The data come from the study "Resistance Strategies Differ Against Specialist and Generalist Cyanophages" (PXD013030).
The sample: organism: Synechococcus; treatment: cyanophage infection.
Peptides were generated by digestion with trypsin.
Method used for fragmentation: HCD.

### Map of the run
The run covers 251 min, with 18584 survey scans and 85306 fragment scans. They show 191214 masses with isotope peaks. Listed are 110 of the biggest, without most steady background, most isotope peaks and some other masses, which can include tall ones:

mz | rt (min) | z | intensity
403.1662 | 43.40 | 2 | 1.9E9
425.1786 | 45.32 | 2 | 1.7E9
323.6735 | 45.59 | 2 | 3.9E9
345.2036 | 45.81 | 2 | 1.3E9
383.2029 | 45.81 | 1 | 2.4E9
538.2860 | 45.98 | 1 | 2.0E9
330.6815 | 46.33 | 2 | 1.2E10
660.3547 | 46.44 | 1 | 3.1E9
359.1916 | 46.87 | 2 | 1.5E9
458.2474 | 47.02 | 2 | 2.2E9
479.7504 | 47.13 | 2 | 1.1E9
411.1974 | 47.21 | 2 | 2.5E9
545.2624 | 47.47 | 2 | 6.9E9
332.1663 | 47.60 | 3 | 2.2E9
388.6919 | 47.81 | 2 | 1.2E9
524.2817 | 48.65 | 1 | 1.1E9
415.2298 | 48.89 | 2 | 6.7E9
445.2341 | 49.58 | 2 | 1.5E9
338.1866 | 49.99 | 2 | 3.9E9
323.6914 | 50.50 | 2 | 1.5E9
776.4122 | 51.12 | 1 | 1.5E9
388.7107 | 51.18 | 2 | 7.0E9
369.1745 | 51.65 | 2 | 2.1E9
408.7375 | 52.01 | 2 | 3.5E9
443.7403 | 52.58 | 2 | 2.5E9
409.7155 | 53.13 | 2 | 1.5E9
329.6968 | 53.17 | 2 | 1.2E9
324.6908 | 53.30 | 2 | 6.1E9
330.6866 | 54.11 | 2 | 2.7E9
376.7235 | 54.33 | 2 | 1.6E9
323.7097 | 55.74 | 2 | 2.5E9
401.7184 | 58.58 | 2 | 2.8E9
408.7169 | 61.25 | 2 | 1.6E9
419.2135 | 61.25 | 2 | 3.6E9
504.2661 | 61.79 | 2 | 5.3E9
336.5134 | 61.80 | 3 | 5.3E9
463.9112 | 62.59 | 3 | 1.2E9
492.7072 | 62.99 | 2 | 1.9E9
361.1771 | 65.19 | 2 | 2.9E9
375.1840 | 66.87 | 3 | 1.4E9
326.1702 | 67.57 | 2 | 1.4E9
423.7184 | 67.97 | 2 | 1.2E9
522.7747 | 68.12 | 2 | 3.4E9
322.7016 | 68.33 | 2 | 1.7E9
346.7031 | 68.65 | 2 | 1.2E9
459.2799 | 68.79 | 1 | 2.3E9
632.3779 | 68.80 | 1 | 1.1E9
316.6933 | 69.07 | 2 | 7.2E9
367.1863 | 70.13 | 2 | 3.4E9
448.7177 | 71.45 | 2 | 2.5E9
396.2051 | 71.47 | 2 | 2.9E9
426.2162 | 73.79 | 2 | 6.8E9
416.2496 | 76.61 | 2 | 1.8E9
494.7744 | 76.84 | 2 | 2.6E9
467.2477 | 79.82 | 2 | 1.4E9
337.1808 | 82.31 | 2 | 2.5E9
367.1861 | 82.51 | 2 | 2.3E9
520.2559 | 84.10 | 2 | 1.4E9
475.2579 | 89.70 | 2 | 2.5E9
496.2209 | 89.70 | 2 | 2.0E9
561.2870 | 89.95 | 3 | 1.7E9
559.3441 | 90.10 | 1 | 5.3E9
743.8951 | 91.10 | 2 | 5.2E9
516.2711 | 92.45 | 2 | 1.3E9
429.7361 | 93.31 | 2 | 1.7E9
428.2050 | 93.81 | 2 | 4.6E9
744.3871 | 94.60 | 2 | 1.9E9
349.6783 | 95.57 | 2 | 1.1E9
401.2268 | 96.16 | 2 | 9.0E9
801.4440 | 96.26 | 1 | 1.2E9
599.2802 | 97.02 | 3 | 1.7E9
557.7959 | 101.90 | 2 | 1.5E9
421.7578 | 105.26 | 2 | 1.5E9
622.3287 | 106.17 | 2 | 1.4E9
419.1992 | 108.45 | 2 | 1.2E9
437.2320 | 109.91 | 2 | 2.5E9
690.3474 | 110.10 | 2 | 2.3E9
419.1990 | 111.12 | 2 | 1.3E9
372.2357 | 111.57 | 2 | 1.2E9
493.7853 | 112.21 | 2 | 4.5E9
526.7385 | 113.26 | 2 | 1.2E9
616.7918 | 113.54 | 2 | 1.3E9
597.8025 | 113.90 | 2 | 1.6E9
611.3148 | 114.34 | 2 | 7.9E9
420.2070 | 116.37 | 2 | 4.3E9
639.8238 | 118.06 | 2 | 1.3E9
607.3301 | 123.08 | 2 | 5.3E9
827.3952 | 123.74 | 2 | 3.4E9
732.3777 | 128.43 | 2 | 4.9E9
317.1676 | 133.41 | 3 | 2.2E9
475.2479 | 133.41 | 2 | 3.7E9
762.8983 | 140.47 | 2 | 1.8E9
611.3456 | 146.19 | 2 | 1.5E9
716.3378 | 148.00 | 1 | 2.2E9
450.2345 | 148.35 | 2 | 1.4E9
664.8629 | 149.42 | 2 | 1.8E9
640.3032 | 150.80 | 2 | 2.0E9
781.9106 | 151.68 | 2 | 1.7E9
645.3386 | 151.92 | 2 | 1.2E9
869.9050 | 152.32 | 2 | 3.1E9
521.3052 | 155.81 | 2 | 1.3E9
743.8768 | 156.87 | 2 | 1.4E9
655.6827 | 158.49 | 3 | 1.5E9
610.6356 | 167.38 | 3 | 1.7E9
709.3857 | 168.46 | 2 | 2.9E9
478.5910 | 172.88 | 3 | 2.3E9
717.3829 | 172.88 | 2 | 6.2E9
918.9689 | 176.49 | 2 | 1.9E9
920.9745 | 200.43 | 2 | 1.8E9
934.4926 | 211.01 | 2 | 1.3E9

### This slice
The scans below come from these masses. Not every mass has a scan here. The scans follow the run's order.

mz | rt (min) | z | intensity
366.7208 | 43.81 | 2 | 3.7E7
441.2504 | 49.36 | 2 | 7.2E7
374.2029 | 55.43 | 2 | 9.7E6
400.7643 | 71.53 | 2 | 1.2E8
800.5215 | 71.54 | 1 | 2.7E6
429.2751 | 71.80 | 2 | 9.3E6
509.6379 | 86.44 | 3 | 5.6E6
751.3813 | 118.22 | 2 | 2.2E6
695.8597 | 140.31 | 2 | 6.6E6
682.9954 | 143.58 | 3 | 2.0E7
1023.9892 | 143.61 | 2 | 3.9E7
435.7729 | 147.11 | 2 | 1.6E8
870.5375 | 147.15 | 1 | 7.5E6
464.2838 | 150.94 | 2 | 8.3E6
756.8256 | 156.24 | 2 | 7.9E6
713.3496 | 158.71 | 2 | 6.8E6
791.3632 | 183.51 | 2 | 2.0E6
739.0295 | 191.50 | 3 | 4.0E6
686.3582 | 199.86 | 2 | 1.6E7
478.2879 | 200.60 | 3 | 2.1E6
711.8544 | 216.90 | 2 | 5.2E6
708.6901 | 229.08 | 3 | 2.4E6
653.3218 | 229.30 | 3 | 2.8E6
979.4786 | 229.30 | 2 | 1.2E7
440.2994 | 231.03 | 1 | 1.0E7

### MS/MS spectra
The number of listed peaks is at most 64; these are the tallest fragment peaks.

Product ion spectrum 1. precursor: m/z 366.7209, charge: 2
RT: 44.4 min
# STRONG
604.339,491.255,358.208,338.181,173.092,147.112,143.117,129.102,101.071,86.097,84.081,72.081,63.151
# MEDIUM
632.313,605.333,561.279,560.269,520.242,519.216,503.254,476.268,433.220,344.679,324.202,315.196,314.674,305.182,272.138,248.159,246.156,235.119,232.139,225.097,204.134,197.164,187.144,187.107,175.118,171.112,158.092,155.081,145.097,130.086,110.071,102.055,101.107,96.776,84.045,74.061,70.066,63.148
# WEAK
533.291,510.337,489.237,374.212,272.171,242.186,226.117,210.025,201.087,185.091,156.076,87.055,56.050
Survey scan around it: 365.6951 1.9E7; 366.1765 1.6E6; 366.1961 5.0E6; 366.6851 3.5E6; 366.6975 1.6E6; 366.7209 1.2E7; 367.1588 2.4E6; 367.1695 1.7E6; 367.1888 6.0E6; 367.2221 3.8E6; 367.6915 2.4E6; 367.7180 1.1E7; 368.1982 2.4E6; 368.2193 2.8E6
Assignments:
175.118 y1 +R
232.139 y2 +G
491.255 y5 +GTT
604.339 y6 +I
242.186 b2 +KI
158.092 y1-NH3
101.107 a1
358.208 precursor-NH3²⁺
74.061 Imm-T
84.081 Imm-K-NH3
86.097 Imm-L/I
Likeliest peptide: KIGTTGR
Confidence in the match: tentative, 40%
Could also be: something else (tentative, 60%)

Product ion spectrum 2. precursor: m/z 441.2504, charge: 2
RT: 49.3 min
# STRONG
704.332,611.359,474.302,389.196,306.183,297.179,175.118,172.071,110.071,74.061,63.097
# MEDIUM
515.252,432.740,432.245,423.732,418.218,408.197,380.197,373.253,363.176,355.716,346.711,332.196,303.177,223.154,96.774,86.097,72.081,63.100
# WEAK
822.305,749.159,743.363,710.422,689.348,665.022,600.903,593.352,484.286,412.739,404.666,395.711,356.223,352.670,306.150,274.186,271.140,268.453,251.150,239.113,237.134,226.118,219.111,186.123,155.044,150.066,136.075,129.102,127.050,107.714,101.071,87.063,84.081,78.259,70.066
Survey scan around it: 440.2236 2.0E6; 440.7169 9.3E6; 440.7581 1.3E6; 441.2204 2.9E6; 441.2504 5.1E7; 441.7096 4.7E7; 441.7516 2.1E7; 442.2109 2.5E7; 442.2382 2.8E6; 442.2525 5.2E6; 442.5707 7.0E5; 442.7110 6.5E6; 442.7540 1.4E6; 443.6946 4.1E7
Assignments:
175.118 y1 +R
274.186 y2 +V
373.253 y3 +V
474.302 y4 +T
611.359 y5 +H
306.183 y5²⁺
710.422 y6 +V
355.716 y6²⁺
412.739 y7²⁺ +N
172.071 b2 +GN
271.140 b3 +V
408.197 b4 +H
593.352 y5-H2O
297.179 y5-H2O²⁺
346.711 y6-H2O²⁺
155.044 b2-NH3
432.245 precursor-H2O²⁺
432.740 precursor-NH3²⁺
237.134 int(VH)
239.113 int(HT)
72.081 Imm-V
74.061 Imm-T
110.071 Imm-H
Likeliest peptide: GNVHTVVR
Confidence in the match: confident, 99%

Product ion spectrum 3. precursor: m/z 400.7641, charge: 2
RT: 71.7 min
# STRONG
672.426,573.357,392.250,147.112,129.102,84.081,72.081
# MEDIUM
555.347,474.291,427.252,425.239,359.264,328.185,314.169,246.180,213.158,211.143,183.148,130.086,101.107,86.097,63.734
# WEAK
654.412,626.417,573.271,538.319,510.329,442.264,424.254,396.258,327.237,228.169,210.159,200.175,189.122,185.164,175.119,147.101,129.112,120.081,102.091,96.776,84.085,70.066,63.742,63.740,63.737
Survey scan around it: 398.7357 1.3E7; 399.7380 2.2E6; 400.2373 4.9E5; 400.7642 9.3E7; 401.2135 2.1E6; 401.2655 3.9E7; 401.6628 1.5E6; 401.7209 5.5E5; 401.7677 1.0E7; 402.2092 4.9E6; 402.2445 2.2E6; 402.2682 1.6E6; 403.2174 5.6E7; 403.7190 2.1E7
Assignments:
147.112 y1 +K
246.180 y2 +V
359.264 y3 +L
474.291 y4 +D
573.357 y5 +V
672.426 y6 +V
228.169 b2 +KV
327.237 b3 +V
442.264 b4 +D
555.347 b5 +L
654.412 b6 +V
129.102 y1-H2O
130.086 y1-NH3
210.159 b2-H2O
211.143 b2-NH3
424.254 b4-H2O
425.239 b4-NH3
538.319 b5-NH3
101.107 a1
200.175 a2
626.417 a6
392.250 precursor-NH3²⁺
185.164 int(LV-CO)
213.158 int(LV)
314.169 int(VVD)
328.185 int(VDL)
427.252 int(VVDL)
72.081 Imm-V
84.081 Imm-K-NH3
86.097 Imm-L/I
Likeliest peptide: KVVDLVK
Confidence in the match: confident, 99%

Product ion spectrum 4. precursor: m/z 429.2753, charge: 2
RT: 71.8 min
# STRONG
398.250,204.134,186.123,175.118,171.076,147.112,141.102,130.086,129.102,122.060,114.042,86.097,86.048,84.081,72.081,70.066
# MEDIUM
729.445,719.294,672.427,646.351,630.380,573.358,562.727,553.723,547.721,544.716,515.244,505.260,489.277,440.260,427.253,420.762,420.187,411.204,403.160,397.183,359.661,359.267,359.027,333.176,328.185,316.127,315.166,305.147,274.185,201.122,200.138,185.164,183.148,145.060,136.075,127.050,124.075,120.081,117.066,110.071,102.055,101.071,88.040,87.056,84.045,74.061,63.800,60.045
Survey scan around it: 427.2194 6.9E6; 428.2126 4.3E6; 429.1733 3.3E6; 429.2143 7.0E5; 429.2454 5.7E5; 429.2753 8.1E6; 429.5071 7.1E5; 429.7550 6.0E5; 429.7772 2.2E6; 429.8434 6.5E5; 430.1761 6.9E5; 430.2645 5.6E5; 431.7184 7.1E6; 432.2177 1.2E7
Assignments:
147.112 y1 +K
359.267 y3 +LV
573.358 y5 +VD
672.427 y6 +V
129.102 y1-H2O
130.086 y1-NH3
420.762 precursor-NH3²⁺
328.185 int(VDL)
427.253 int(VVDL)
72.081 Imm-V
84.081 Imm-K-NH3
86.097 Imm-L/I
88.040 Imm-D
Likeliest peptide: K(cam)VVDLVK
Confidence in the match: doubtful, 30%
Could also be: (cam)-KVVDLVK (doubtful, 20%); something else (tentative, 50%)

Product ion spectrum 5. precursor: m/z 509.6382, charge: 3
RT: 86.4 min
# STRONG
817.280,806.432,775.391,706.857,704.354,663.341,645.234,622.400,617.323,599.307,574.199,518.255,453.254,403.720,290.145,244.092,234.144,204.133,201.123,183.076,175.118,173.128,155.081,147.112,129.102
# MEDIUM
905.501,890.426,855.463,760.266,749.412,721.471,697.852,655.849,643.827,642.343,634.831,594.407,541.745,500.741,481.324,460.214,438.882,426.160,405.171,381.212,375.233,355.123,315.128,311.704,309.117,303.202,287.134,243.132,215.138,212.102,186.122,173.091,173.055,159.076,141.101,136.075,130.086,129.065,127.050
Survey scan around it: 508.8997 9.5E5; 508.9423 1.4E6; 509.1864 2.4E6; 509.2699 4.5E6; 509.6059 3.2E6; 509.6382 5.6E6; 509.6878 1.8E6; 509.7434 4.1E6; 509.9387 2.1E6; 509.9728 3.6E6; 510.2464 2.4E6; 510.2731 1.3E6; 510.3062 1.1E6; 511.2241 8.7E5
Assignments:
147.112 y1 +K
234.144 y2 +S
749.412 y7
806.432 y8 +G
403.720 y8²⁺
905.501 y9 +V
453.254 y9²⁺
622.400 b6
311.704 b6²⁺
721.471 b7 +V
129.102 y1-H2O
130.086 y1-NH3
175.118 b3-H2O²⁺
594.407 a6
Likeliest peptide: RPLAAIVGGSK(cam)VSSK
Confidence in the match: doubtful, 35%
Could also be: something else (leaning, 65%)

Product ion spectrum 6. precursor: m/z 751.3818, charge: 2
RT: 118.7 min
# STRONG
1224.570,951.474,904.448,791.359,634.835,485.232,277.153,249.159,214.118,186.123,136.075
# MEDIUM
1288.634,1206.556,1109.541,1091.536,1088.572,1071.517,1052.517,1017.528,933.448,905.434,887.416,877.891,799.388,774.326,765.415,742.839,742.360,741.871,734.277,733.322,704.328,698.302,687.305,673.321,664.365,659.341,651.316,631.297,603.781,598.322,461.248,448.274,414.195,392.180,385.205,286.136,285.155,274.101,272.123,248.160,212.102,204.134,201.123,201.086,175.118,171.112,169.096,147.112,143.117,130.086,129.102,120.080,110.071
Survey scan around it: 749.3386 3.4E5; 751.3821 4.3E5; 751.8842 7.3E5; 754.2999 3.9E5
Assignments:
704.328 y6
791.359 y7 +S
904.448 y8 +I
1017.528 y9 +I
1088.572 y10 +A
1288.634 y12 +AE
214.118 b2 +NV
285.155 b3 +A
414.195 b4 +E
485.232 b5 +A
598.322 b6 +I
687.305 y6-NH3
774.326 y7-NH3
887.416 y8-NH3
186.123 a2
272.123 int(AEA)
385.205 int(AEAI)
Likeliest peptide: NVAEAIISK(cam)NQGNS
Confidence in the match: leaning, 70%
Could also be: something else (doubtful, 30%)

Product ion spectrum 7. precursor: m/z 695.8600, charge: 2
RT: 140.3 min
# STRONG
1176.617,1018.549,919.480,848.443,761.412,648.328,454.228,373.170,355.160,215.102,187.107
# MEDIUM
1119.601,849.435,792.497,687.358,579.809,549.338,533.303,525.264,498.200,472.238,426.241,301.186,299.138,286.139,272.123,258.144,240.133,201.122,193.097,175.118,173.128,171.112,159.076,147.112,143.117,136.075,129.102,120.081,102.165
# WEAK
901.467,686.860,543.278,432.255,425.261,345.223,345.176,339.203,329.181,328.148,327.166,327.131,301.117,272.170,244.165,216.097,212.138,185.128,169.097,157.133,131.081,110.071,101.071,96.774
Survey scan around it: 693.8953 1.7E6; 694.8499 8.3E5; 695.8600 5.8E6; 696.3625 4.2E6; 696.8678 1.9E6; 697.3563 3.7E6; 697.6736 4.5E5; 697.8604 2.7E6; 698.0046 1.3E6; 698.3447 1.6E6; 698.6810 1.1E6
Assignments:
175.118 y1 +R
345.223 y3 +GI
432.255 y4 +S
533.303 y5 +T
648.328 y6 +D
761.412 y7 +I
848.443 y8 +S
919.480 y9 +A
1018.549 y10 +V
1119.601 y11 +T
1176.617 y12 +G
215.102 b2 +DV
272.123 b3 +G
373.170 b4 +T
472.238 b5 +V
543.278 b6 +A
901.467 y9-H2O
579.809 y12-H2O²⁺
355.160 b4-H2O
454.228 b5-H2O
525.264 b6-H2O
187.107 a2
345.176 a4
686.860 precursor-H2O²⁺
131.081 int(GT-CO)
143.117 int(VA-CO)
159.076 int(GT)
171.112 int(VA)
173.128 int(TV-CO)
201.122 int(TV)
240.133 int(VGT-H2O)
258.144 int(VGT)
329.181 int(GTVA)
687.358 precursor-H2O²⁺ isotope
Likeliest peptide: DVGTVASIDTSGIR
Confidence in the match: confident, 99%

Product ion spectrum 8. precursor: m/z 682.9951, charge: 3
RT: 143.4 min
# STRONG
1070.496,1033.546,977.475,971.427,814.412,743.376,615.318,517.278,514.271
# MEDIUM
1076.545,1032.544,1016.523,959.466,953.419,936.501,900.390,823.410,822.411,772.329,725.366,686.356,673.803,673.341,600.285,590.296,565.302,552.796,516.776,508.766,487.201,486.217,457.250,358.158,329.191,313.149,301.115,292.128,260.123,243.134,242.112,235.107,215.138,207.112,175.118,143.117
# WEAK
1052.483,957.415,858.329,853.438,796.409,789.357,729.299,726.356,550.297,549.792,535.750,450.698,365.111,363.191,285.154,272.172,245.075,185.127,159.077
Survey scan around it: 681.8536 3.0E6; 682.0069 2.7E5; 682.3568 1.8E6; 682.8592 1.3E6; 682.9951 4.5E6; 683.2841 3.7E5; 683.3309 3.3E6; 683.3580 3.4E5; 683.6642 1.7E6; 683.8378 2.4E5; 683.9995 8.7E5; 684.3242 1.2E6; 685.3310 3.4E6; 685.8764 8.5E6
Assignments:
175.118 y1 +R
272.172 y2 +P
329.191 y3 +G
457.250 y4 +Q
514.271 y5 +G
615.318 y6 +T
686.356 y7 +A
743.376 y8 +G
814.412 y9 +A
977.475 y10 +Y
1076.545 y11 +V
243.134 b2 +IE
358.158 b3 +D
487.201 b4 +E
600.285 b5 +L
772.329 b7 +GD
900.390 b8 +Q
971.427 b9 +A
1070.496 b10 +V
725.366 y8-H2O
726.356 y8-NH3
363.191 y8-H2O²⁺
796.409 y9-H2O
959.466 y10-H2O
953.419 b9-H2O
1052.483 b10-H2O
215.138 a2
159.077 int(TG)
207.112 int(YA-CO)
235.107 int(YA)
245.075 int(ED)
292.128 int(YAG)
301.115 int(GDQ)
Likeliest peptide: IEDELGDQAVYAGATGQGPR
Confidence in the match: confident, 99%

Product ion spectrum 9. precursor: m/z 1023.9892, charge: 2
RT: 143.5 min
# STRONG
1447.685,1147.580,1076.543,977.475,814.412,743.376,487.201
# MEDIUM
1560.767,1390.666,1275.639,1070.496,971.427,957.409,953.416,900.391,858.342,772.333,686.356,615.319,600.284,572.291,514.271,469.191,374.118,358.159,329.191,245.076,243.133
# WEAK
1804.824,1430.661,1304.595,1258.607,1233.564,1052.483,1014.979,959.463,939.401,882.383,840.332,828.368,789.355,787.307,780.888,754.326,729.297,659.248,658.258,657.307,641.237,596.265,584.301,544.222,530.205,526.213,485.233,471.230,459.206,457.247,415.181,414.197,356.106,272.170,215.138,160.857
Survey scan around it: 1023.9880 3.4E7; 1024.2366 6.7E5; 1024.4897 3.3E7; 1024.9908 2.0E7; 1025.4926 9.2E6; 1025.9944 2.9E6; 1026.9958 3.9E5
Same neutral mass as scan 8, at another charge and at about the same time. The peaks in common include that scan's y4, y5, y6, y7, y8, y9, y10 and y11.
Assignments:
272.170 y2 +PR
329.191 y3 +G
457.247 y4 +Q
514.271 y5 +G
615.319 y6 +T
686.356 y7 +A
743.376 y8 +G
814.412 y9 +A
977.475 y10 +Y
1076.543 y11 +V
1147.580 y12 +A
1275.639 y13 +Q
1390.666 y14 +D
1447.685 y15 +G
1560.767 y16 +L
780.888 y16²⁺
1804.824 y18 +DE
243.133 b2 +IE
358.159 b3 +D
487.201 b4 +E
600.284 b5 +L
657.307 b6 +G
772.333 b7 +D
900.391 b8 +Q
971.427 b9 +A
1070.496 b10 +V
1233.564 b11 +Y
1304.595 b12 +A
959.463 y10-H2O
1258.607 y13-NH3
1430.661 y15-NH3
469.191 b4-H2O
754.326 b7-H2O
882.383 b8-H2O
953.416 b9-H2O
1052.483 b10-H2O
215.138 a2
459.206 a4
572.291 a5
1014.979 precursor-H2O²⁺
245.076 int(ED)
356.106 int(EDE-H2O)
374.118 int(EDE)
414.197 int(LGDQ)
415.181 int(DELG)
Likeliest peptide: IEDELGDQAVYAGATGQGPR
Confidence in the match: confident, 99%

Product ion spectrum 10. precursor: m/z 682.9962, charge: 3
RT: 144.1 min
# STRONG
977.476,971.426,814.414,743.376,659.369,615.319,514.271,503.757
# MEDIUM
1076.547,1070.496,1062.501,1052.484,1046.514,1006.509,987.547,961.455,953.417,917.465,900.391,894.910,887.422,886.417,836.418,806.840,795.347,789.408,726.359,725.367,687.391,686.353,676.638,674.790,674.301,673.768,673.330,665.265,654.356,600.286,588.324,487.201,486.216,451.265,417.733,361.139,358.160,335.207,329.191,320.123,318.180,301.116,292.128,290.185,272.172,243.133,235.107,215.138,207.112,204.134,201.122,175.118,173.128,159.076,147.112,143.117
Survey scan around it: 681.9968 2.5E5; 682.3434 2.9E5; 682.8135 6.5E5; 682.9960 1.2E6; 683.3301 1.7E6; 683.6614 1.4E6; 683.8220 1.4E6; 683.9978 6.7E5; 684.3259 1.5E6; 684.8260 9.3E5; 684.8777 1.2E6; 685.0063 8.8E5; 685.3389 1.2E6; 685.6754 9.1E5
Same neutral mass as scan 9, in a different charge state. The peaks in common include scan 9's y3, y5, y6, y7, y8, y9, y10 and y11.
Assignments:
175.118 y1 +R
272.172 y2 +P
329.191 y3 +G
514.271 y5 +GQ
615.319 y6 +T
686.353 y7 +A
743.376 y8 +G
814.414 y9 +A
977.476 y10 +Y
1076.547 y11 +V
243.133 b2 +IE
358.160 b3 +D
487.201 b4 +E
600.286 b5 +L
900.391 b8 +GDQ
971.426 b9 +A
1070.496 b10 +V
725.367 y8-H2O
953.417 b9-H2O
1052.484 b10-H2O
215.138 a2
159.076 int(TG)
207.112 int(YA-CO)
235.107 int(YA)
292.128 int(YAG)
Likeliest peptide: IEDELGDQAVYAGATGQGPR
Confidence in the match: confident, 99%

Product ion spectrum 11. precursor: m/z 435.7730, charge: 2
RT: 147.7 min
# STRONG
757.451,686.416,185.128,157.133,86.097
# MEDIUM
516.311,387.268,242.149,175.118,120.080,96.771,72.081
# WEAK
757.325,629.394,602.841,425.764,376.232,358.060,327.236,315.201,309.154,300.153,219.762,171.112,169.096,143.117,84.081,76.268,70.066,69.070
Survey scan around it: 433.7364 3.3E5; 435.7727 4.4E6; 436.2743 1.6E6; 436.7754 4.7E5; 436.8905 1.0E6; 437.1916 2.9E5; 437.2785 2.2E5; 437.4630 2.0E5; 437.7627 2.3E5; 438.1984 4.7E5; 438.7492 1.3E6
Assignments:
175.118 y1 +R
387.268 y3 +VL
516.311 y4 +E
629.394 y5 +L
315.201 y5²⁺
686.416 y6 +G
757.451 y7 +A
185.128 b2 +IA
242.149 b3 +G
157.133 a2
143.117 int(GL-CO)
171.112 int(GL)
300.153 int(GLE)
72.081 Imm-V
86.097 Imm-L/I
Likeliest peptide: IAGLEVLR
Confidence in the match: confident, 99%

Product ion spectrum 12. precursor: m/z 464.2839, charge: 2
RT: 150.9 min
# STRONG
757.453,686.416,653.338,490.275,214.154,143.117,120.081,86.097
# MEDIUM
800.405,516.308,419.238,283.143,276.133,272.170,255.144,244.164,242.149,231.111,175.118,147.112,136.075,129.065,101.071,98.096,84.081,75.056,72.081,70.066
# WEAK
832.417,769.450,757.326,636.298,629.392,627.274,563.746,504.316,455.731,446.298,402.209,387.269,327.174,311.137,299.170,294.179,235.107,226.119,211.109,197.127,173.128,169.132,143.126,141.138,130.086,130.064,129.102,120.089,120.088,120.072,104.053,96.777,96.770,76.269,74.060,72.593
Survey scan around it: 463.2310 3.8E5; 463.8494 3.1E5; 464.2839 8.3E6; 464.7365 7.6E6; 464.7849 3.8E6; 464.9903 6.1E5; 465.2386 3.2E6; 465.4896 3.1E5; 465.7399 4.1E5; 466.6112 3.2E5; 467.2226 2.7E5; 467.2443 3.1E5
Relative to scan 11, the neutral mass is about 57.02 Da heavier. Shared peaks include that scan's y1, y3, y4, y5, y6 and y7. Shifted by that mass: scan 11's b2 to 242.149, b3 to 299.170.
Assignments:
175.118 y1 +R
387.269 y3 +VL
516.308 y4 +E
629.392 y5 +L
686.416 y6 +G
757.453 y7 +A
242.149 b2 +(cam)-IA
299.170 b3 +G
143.117 a1
214.154 a2
101.071 int(AG-CO)
129.065 int(AG)
72.081 Imm-V
86.097 Imm-L/I
Likeliest peptide: (cam)-IAGLEVLR
Confidence in the match: fairly confident, 85%
Could also be: something else (doubtful, 15%)

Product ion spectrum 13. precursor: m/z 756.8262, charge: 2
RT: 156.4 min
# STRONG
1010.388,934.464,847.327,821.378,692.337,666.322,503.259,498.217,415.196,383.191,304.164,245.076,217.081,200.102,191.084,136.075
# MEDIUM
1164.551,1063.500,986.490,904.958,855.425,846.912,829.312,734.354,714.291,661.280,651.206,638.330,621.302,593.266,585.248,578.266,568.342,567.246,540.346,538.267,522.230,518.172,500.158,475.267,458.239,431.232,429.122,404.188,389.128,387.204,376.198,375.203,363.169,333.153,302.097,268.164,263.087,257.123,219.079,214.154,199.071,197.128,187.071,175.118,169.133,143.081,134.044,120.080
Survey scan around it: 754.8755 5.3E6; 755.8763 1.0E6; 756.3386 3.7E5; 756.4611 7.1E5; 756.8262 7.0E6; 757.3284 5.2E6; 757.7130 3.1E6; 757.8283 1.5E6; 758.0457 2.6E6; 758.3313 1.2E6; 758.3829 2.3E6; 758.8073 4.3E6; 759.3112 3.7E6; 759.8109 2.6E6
Assignments:
134.044 y1 +D
263.087 y2 +E
651.206 y6
847.327 y8 +PV
1010.388 y9 +Y
200.102 b2 +AQ
257.123 b3 +G
404.188 b4 +F
503.259 b5 +V
666.322 b6 +Y
245.076 y2-H2O
829.312 y8-H2O
376.198 a4
475.267 a5
638.330 a6
268.164 int(PVA)
302.097 int(ADD)
304.164 int(GFV)
333.153 int(QGF)
383.191 int(PVAD)
389.128 int(ADDS)
498.217 int(PVADD)
585.248 int(PVADDS)
120.080 Imm-F
136.075 Imm-Y
Likeliest peptide: AQGFVYPVADDSED
Confidence in the match: confident, 99%
Looks chimeric with: SMETELEVTEGMR (2+, m/z 756.34): y1 175.118, b2 219.079, y5 593.266, y6 692.337, y7 821.378, y8 934.464, y9 1063.500, y10 1164.551

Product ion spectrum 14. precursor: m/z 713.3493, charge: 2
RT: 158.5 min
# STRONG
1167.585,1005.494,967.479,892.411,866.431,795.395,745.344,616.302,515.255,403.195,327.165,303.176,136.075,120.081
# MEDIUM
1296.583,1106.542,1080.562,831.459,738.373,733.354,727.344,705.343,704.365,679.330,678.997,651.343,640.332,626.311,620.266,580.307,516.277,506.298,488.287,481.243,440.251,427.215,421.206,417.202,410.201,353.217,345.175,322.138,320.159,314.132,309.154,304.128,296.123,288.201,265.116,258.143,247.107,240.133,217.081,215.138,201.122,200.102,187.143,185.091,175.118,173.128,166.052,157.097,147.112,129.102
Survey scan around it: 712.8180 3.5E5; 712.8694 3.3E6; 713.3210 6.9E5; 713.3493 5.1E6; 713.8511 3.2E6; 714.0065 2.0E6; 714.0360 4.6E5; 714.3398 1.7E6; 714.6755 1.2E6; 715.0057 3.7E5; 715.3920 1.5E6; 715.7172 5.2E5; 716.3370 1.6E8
Assignments:
175.118 y1 +R
303.176 y2 +Q
515.255 y4 +PD
616.302 y5 +T
745.344 y6 +E
892.411 y7 +F
1005.494 y8 +I
1106.542 y9 +T
157.097 b2 +VG
320.159 b3 +Y
421.206 b4 +T
403.195 b4-H2O
516.277 b5-H2O
129.102 a2
187.143 int(TI-CO)
215.138 int(TI)
247.107 int(YT-H2O)
265.116 int(YT)
296.123 int(TPD-H2O)
304.128 int(GYT-H2O)
314.132 int(TPD)
322.138 int(GYT)
120.081 Imm-F
136.075 Imm-Y
Likeliest peptide: VGYTIFETPDQR
Confidence in the match: confident, 99%

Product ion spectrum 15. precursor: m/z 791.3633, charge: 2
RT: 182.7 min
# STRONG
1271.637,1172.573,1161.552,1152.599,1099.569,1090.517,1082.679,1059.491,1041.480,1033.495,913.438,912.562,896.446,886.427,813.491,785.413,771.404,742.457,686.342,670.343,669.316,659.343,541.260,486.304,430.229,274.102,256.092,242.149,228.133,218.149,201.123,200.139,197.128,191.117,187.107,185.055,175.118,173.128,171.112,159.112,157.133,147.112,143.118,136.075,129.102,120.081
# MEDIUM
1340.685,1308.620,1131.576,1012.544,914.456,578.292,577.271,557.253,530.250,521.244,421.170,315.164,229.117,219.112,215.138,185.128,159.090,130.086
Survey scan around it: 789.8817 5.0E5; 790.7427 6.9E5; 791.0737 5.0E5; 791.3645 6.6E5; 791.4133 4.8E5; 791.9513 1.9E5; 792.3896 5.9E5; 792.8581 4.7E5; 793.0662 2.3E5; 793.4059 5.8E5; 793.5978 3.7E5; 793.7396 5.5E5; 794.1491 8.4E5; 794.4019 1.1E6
Assignments:
147.112 y1 +K
218.149 y2 +A
771.404 y6
886.427 y7 +D
1033.495 y8 +F
1090.517 y9 +G
1161.552 y10 +A
1308.620 y11 +F
274.102 b3 +DSA
421.170 b4 +F
129.102 y1-H2O
130.086 y1-NH3
200.139 y2-H2O
201.123 y2-NH3
185.055 b2-H2O
256.092 b3-H2O
120.081 Imm-F
136.075 Imm-Y
Likeliest peptide: DSAFAGFDYQYVAK
Confidence in the match: confident, 99%

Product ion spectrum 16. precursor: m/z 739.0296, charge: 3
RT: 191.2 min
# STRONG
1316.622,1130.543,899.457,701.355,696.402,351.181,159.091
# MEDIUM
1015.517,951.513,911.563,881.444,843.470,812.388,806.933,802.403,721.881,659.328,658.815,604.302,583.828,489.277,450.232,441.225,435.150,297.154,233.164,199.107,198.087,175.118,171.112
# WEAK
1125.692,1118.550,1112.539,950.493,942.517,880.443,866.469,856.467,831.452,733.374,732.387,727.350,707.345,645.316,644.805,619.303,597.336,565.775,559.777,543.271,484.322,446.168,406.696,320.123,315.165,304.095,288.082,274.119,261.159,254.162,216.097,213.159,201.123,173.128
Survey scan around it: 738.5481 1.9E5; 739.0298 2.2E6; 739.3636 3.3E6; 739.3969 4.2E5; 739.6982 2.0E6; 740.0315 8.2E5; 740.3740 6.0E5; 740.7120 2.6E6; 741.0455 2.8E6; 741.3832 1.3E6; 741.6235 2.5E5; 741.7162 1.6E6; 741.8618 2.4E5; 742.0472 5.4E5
Assignments:
175.118 y1 +R
489.277 y5
604.302 y6 +D
701.355 y7 +P
351.181 y7²⁺
802.403 y8 +T
899.457 y9 +P
450.232 y9²⁺
543.271 y10²⁺ +W
1015.517 b9
1130.543 b10 +D
565.775 b10²⁺
1316.622 b11 +W
658.815 b11²⁺
707.345 b12²⁺ +P
881.444 y9-H2O
441.225 y9-H2O²⁺
1112.539 b10-H2O
171.112 int(PT-CO)
198.087 int(GTG-H2O)
199.107 int(PT)
216.097 int(GTG)
315.165 int(GTGV)
159.091 Imm-W
Likeliest peptide: REQLQVFGGDWPTPDGTGVR
Confidence in the match: fairly confident, 90%

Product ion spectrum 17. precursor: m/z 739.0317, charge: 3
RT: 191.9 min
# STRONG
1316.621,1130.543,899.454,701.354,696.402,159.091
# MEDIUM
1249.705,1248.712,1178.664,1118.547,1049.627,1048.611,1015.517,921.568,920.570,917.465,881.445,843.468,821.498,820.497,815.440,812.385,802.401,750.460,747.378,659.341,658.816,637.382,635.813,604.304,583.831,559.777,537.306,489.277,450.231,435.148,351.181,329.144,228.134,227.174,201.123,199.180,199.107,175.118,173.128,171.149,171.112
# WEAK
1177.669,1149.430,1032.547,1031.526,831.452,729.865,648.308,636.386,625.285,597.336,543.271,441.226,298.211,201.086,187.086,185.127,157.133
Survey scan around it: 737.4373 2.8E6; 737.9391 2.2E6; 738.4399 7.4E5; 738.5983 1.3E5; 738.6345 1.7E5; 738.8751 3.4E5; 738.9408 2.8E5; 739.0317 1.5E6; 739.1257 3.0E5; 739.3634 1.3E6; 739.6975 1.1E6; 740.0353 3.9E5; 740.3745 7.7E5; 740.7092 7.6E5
Same precursor as scan 16. The peaks in common include scan 16's y5, y6, y7, y7²⁺, y8, y9, y9²⁺ and y10²⁺.
Assignments:
175.118 y1 +R
489.277 y5
604.304 y6 +D
701.354 y7 +P
351.181 y7²⁺
802.401 y8 +T
899.454 y9 +P
450.231 y9²⁺
543.271 y10²⁺ +W
1015.517 b9
1130.543 b10 +D
1316.621 b11 +W
658.816 b11²⁺
881.445 y9-H2O
441.226 y9-H2O²⁺
171.112 int(PT-CO)
199.107 int(PT)
228.134 int(QV)
159.091 Imm-W
Likeliest peptide: REQLQVFGGDWPTPDGTGVR
Confidence in the match: fairly confident, 90%

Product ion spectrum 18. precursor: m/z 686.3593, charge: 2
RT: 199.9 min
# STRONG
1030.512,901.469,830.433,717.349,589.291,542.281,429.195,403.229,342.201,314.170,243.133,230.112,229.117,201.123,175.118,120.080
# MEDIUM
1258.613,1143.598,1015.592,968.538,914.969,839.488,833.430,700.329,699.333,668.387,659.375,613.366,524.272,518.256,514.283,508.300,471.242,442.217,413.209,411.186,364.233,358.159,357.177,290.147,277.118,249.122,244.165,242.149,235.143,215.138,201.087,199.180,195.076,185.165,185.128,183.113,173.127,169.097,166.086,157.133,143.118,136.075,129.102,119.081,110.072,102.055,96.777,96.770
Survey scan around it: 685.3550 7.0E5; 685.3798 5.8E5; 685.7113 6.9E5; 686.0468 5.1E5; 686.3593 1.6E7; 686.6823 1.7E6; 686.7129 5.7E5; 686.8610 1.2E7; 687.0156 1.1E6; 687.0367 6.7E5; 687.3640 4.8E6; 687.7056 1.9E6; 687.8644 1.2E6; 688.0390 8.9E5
Assignments:
175.118 y1 +R
290.147 y2 +D
403.229 y3 +L
518.256 y4 +D
589.291 y5 +A
717.349 y6 +Q
830.433 y7 +I
901.469 y8 +A
1030.512 y9 +E
1143.598 y10 +L
1258.613 y11 +D
229.117 b2 +LD
342.201 b3 +L
471.242 b4 +E
542.281 b5 +A
699.333 y6-H2O
700.329 y6-NH3
524.272 b5-H2O
201.123 a2
514.283 a5
157.133 int(AI-CO)
185.128 int(AI)
201.087 int(EA)
215.138 int(LE-CO)
242.149 int(IQ)
243.133 int(LE)
314.170 int(LEA)
358.159 int(DLE)
429.195 int(DLEA)
102.055 Imm-E
Likeliest peptide: LDLEAIQADLDR
Confidence in the match: confident, 99%

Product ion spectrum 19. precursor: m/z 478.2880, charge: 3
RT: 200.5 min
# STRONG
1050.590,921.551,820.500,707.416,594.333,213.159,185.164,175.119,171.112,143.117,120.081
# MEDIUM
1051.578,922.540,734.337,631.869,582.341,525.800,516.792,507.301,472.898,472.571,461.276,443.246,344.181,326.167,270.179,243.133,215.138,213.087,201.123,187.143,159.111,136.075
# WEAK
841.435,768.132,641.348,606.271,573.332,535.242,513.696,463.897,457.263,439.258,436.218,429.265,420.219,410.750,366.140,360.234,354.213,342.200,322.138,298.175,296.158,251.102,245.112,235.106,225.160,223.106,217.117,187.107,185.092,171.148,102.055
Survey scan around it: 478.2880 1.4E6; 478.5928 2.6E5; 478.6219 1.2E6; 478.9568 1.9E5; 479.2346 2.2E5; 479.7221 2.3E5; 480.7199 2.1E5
Assignments:
175.119 y1 +R
360.234 y2 +K(cam)
507.301 y3 +F
594.333 y4 +S
707.416 y5 +L
354.213 y5²⁺
820.500 y6 +L
410.750 y6²⁺
921.551 y7 +T
461.276 y7²⁺
1050.590 y8 +E
525.800 y8²⁺
582.341 y9²⁺ +L
631.869 y10²⁺ +V
171.112 b2 +AV
270.179 b3 +V
516.792 y8-H2O²⁺
573.332 y9-H2O²⁺
143.117 a2
185.164 int(VL-CO)
187.143 int(TL-CO)
201.123 int(LS)
213.159 int(VL)
215.138 int(TL)
235.106 int(SF)
243.133 int(LE)
326.167 int(LET-H2O)
342.200 int(VLE)
344.181 int(LET)
420.219 int(SFK(cam))
443.246 int(VLET)
457.263 int(LETL)
102.055 Imm-E
120.081 Imm-F
Likeliest peptide: AVVLETLLSFK(cam)R
Confidence in the match: fairly confident, 90%

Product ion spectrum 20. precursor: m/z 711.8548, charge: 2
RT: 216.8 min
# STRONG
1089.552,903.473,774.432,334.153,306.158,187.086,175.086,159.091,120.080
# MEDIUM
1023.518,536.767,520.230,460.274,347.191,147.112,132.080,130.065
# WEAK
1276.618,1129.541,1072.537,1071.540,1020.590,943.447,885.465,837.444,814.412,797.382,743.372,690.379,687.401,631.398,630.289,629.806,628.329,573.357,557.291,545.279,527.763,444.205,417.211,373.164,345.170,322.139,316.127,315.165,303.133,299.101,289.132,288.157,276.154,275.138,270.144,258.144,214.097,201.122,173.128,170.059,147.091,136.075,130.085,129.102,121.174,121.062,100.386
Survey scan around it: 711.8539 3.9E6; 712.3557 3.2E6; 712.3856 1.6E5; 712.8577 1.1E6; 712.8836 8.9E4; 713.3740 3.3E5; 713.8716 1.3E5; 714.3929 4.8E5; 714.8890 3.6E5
Assignments:
147.112 y1 +K
276.154 y2 +E
347.191 y3 +A
460.274 y4 +L
573.357 y5 +L
687.401 y6 +N
774.432 y7 +S
903.473 y8 +E
1089.552 y9 +W
545.279 y9²⁺
334.153 b2 +FW
520.230 b3 +W
129.102 y1-H2O
130.085 y1-NH3
258.144 y2-H2O
885.465 y8-H2O
1071.540 y9-H2O
536.767 y9-NH3²⁺
629.806 y10-NH3²⁺
1129.541 b9-H2O
306.158 a2
315.165 int(SNL)
316.127 int(WE)
345.170 int(WW-CO)
373.164 int(WW)
444.205 int(ESNL)
120.080 Imm-F
159.091 Imm-W
Likeliest peptide: FWWESNLLAEK
Confidence in the match: confident, 99%

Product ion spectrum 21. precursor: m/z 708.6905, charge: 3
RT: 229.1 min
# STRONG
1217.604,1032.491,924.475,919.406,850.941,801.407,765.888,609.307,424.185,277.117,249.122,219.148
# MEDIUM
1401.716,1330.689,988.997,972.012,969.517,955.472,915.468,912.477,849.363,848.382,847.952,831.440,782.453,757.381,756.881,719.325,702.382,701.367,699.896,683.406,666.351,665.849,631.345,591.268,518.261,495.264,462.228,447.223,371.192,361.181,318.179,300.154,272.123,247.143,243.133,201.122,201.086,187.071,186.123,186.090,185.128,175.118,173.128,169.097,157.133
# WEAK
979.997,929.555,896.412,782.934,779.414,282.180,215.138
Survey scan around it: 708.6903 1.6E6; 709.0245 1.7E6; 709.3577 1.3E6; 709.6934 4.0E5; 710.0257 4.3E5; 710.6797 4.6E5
Assignments:
175.118 y1 +R
361.181 y3 +GE
462.228 y4 +T
591.268 y5 +E
719.325 y6 +Q
919.406 y8 +AE
1032.491 y9 +L
1217.604 y10 +K(cam)
609.307 y10²⁺
1330.689 y11 +I
665.849 y11²⁺
1401.716 y12 +A
701.367 y12²⁺
765.888 y13²⁺ +E
801.407 y14²⁺ +A
850.941 y15²⁺ +V
924.475 y16²⁺ +F
988.997 y17²⁺ +E
277.117 b2 +FE
424.185 b3 +F
756.881 y13-H2O²⁺
757.381 y13-NH3²⁺
915.468 y16-H2O²⁺
979.997 y17-H2O²⁺
249.122 a2
157.133 int(AI-CO)
185.128 int(AI)
187.071 int(GE)
201.086 int(AE)
219.148 int(FV-CO)
247.143 int(FV)
272.123 int(AEA)
300.154 int(VAE)
318.179 int(FVA)
371.192 int(VAEA)
447.223 int(EFVA)
666.351 y11²⁺ isotope
Likeliest peptide: FEFVAEAIK(cam)LAEQETGER
Confidence in the match: fairly confident, 90%

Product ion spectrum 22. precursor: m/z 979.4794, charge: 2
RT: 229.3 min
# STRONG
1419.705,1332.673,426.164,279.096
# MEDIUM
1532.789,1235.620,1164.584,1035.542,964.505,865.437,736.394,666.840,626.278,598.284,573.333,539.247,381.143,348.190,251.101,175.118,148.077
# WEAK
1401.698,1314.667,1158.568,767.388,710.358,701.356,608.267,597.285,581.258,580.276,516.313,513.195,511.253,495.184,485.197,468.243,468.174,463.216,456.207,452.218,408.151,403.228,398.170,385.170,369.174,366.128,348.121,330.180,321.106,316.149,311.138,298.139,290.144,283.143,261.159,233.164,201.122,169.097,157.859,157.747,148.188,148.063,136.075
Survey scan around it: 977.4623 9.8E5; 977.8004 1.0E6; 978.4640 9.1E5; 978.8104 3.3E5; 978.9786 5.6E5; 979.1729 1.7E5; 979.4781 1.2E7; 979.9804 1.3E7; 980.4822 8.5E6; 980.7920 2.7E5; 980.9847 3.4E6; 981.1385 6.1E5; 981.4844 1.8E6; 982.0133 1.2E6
Assignments:
175.118 y1 +R
290.144 y2 +D
403.228 y3 +I
516.313 y4 +L
573.333 y5 +G
736.394 y6 +Y
865.437 y7 +Q(deam)
964.505 y8 +V
1035.542 y9 +A
1164.584 y10 +E
1235.620 y11 +A
1332.673 y12 +P
666.840 y12²⁺
1419.705 y13 +S
710.358 y13²⁺
1532.789 y14 +L
279.096 b2 +DY
426.164 b3 +F
539.247 b4 +L
626.278 b5 +S
1314.667 y12-H2O
1401.698 y13-H2O
701.356 y13-H2O²⁺
408.151 b3-H2O
608.267 b5-H2O
251.101 a2
398.170 a3
511.253 a4
598.284 a5
169.097 int(PA)
201.122 int(LS)
233.164 int(FL-CO)
261.159 int(FL)
283.143 int(YF-CO)
298.139 int(PAE)
311.138 int(YF)
330.180 int(FLS-H2O)
348.190 int(FLS)
369.174 int(PAEA)
385.170 int(SPAE)
463.216 int(AVQ(deam)Y)
468.243 int(PAEAV)
597.285 int(PAEAVQ(deam))
136.075 Imm-Y
Likeliest peptide: DYFLSPAEAVQ(deam)YGLIDR
Confidence in the match: confident, 99%

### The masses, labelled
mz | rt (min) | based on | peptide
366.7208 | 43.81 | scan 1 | KIGTTGR (only a guess)
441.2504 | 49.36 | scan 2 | GNVHTVVR
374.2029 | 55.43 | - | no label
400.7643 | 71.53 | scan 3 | KVVDLVK
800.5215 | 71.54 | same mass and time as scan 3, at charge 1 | KVVDLVK
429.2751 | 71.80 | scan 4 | K(cam)VVDLVK (only a guess)
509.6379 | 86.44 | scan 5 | RPLAAIVGGSK(cam)VSSK (only a guess)
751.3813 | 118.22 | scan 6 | NVAEAIISK(cam)NQGNS (uncertain)
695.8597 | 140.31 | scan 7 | DVGTVASIDTSGIR
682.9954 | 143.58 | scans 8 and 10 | IEDELGDQAVYAGATGQGPR
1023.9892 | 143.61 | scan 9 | IEDELGDQAVYAGATGQGPR
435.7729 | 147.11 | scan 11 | IAGLEVLR
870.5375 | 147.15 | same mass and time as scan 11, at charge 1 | IAGLEVLR
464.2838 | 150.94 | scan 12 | (cam)-IAGLEVLR
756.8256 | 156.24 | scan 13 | AQGFVYPVADDSED
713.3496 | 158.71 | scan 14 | VGYTIFETPDQR
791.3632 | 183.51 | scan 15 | DSAFAGFDYQYVAK
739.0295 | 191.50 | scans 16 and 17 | REQLQVFGGDWPTPDGTGVR
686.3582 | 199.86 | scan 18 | LDLEAIQADLDR
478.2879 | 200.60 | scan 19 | AVVLETLLSFK(cam)R
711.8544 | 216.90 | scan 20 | FWWESNLLAEK
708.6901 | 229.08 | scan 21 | FEFVAEAIK(cam)LAEQETGER
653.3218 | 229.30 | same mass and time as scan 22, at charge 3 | DYFLSPAEAVQ(deam)YGLIDR
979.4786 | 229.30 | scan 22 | DYFLSPAEAVQ(deam)YGLIDR
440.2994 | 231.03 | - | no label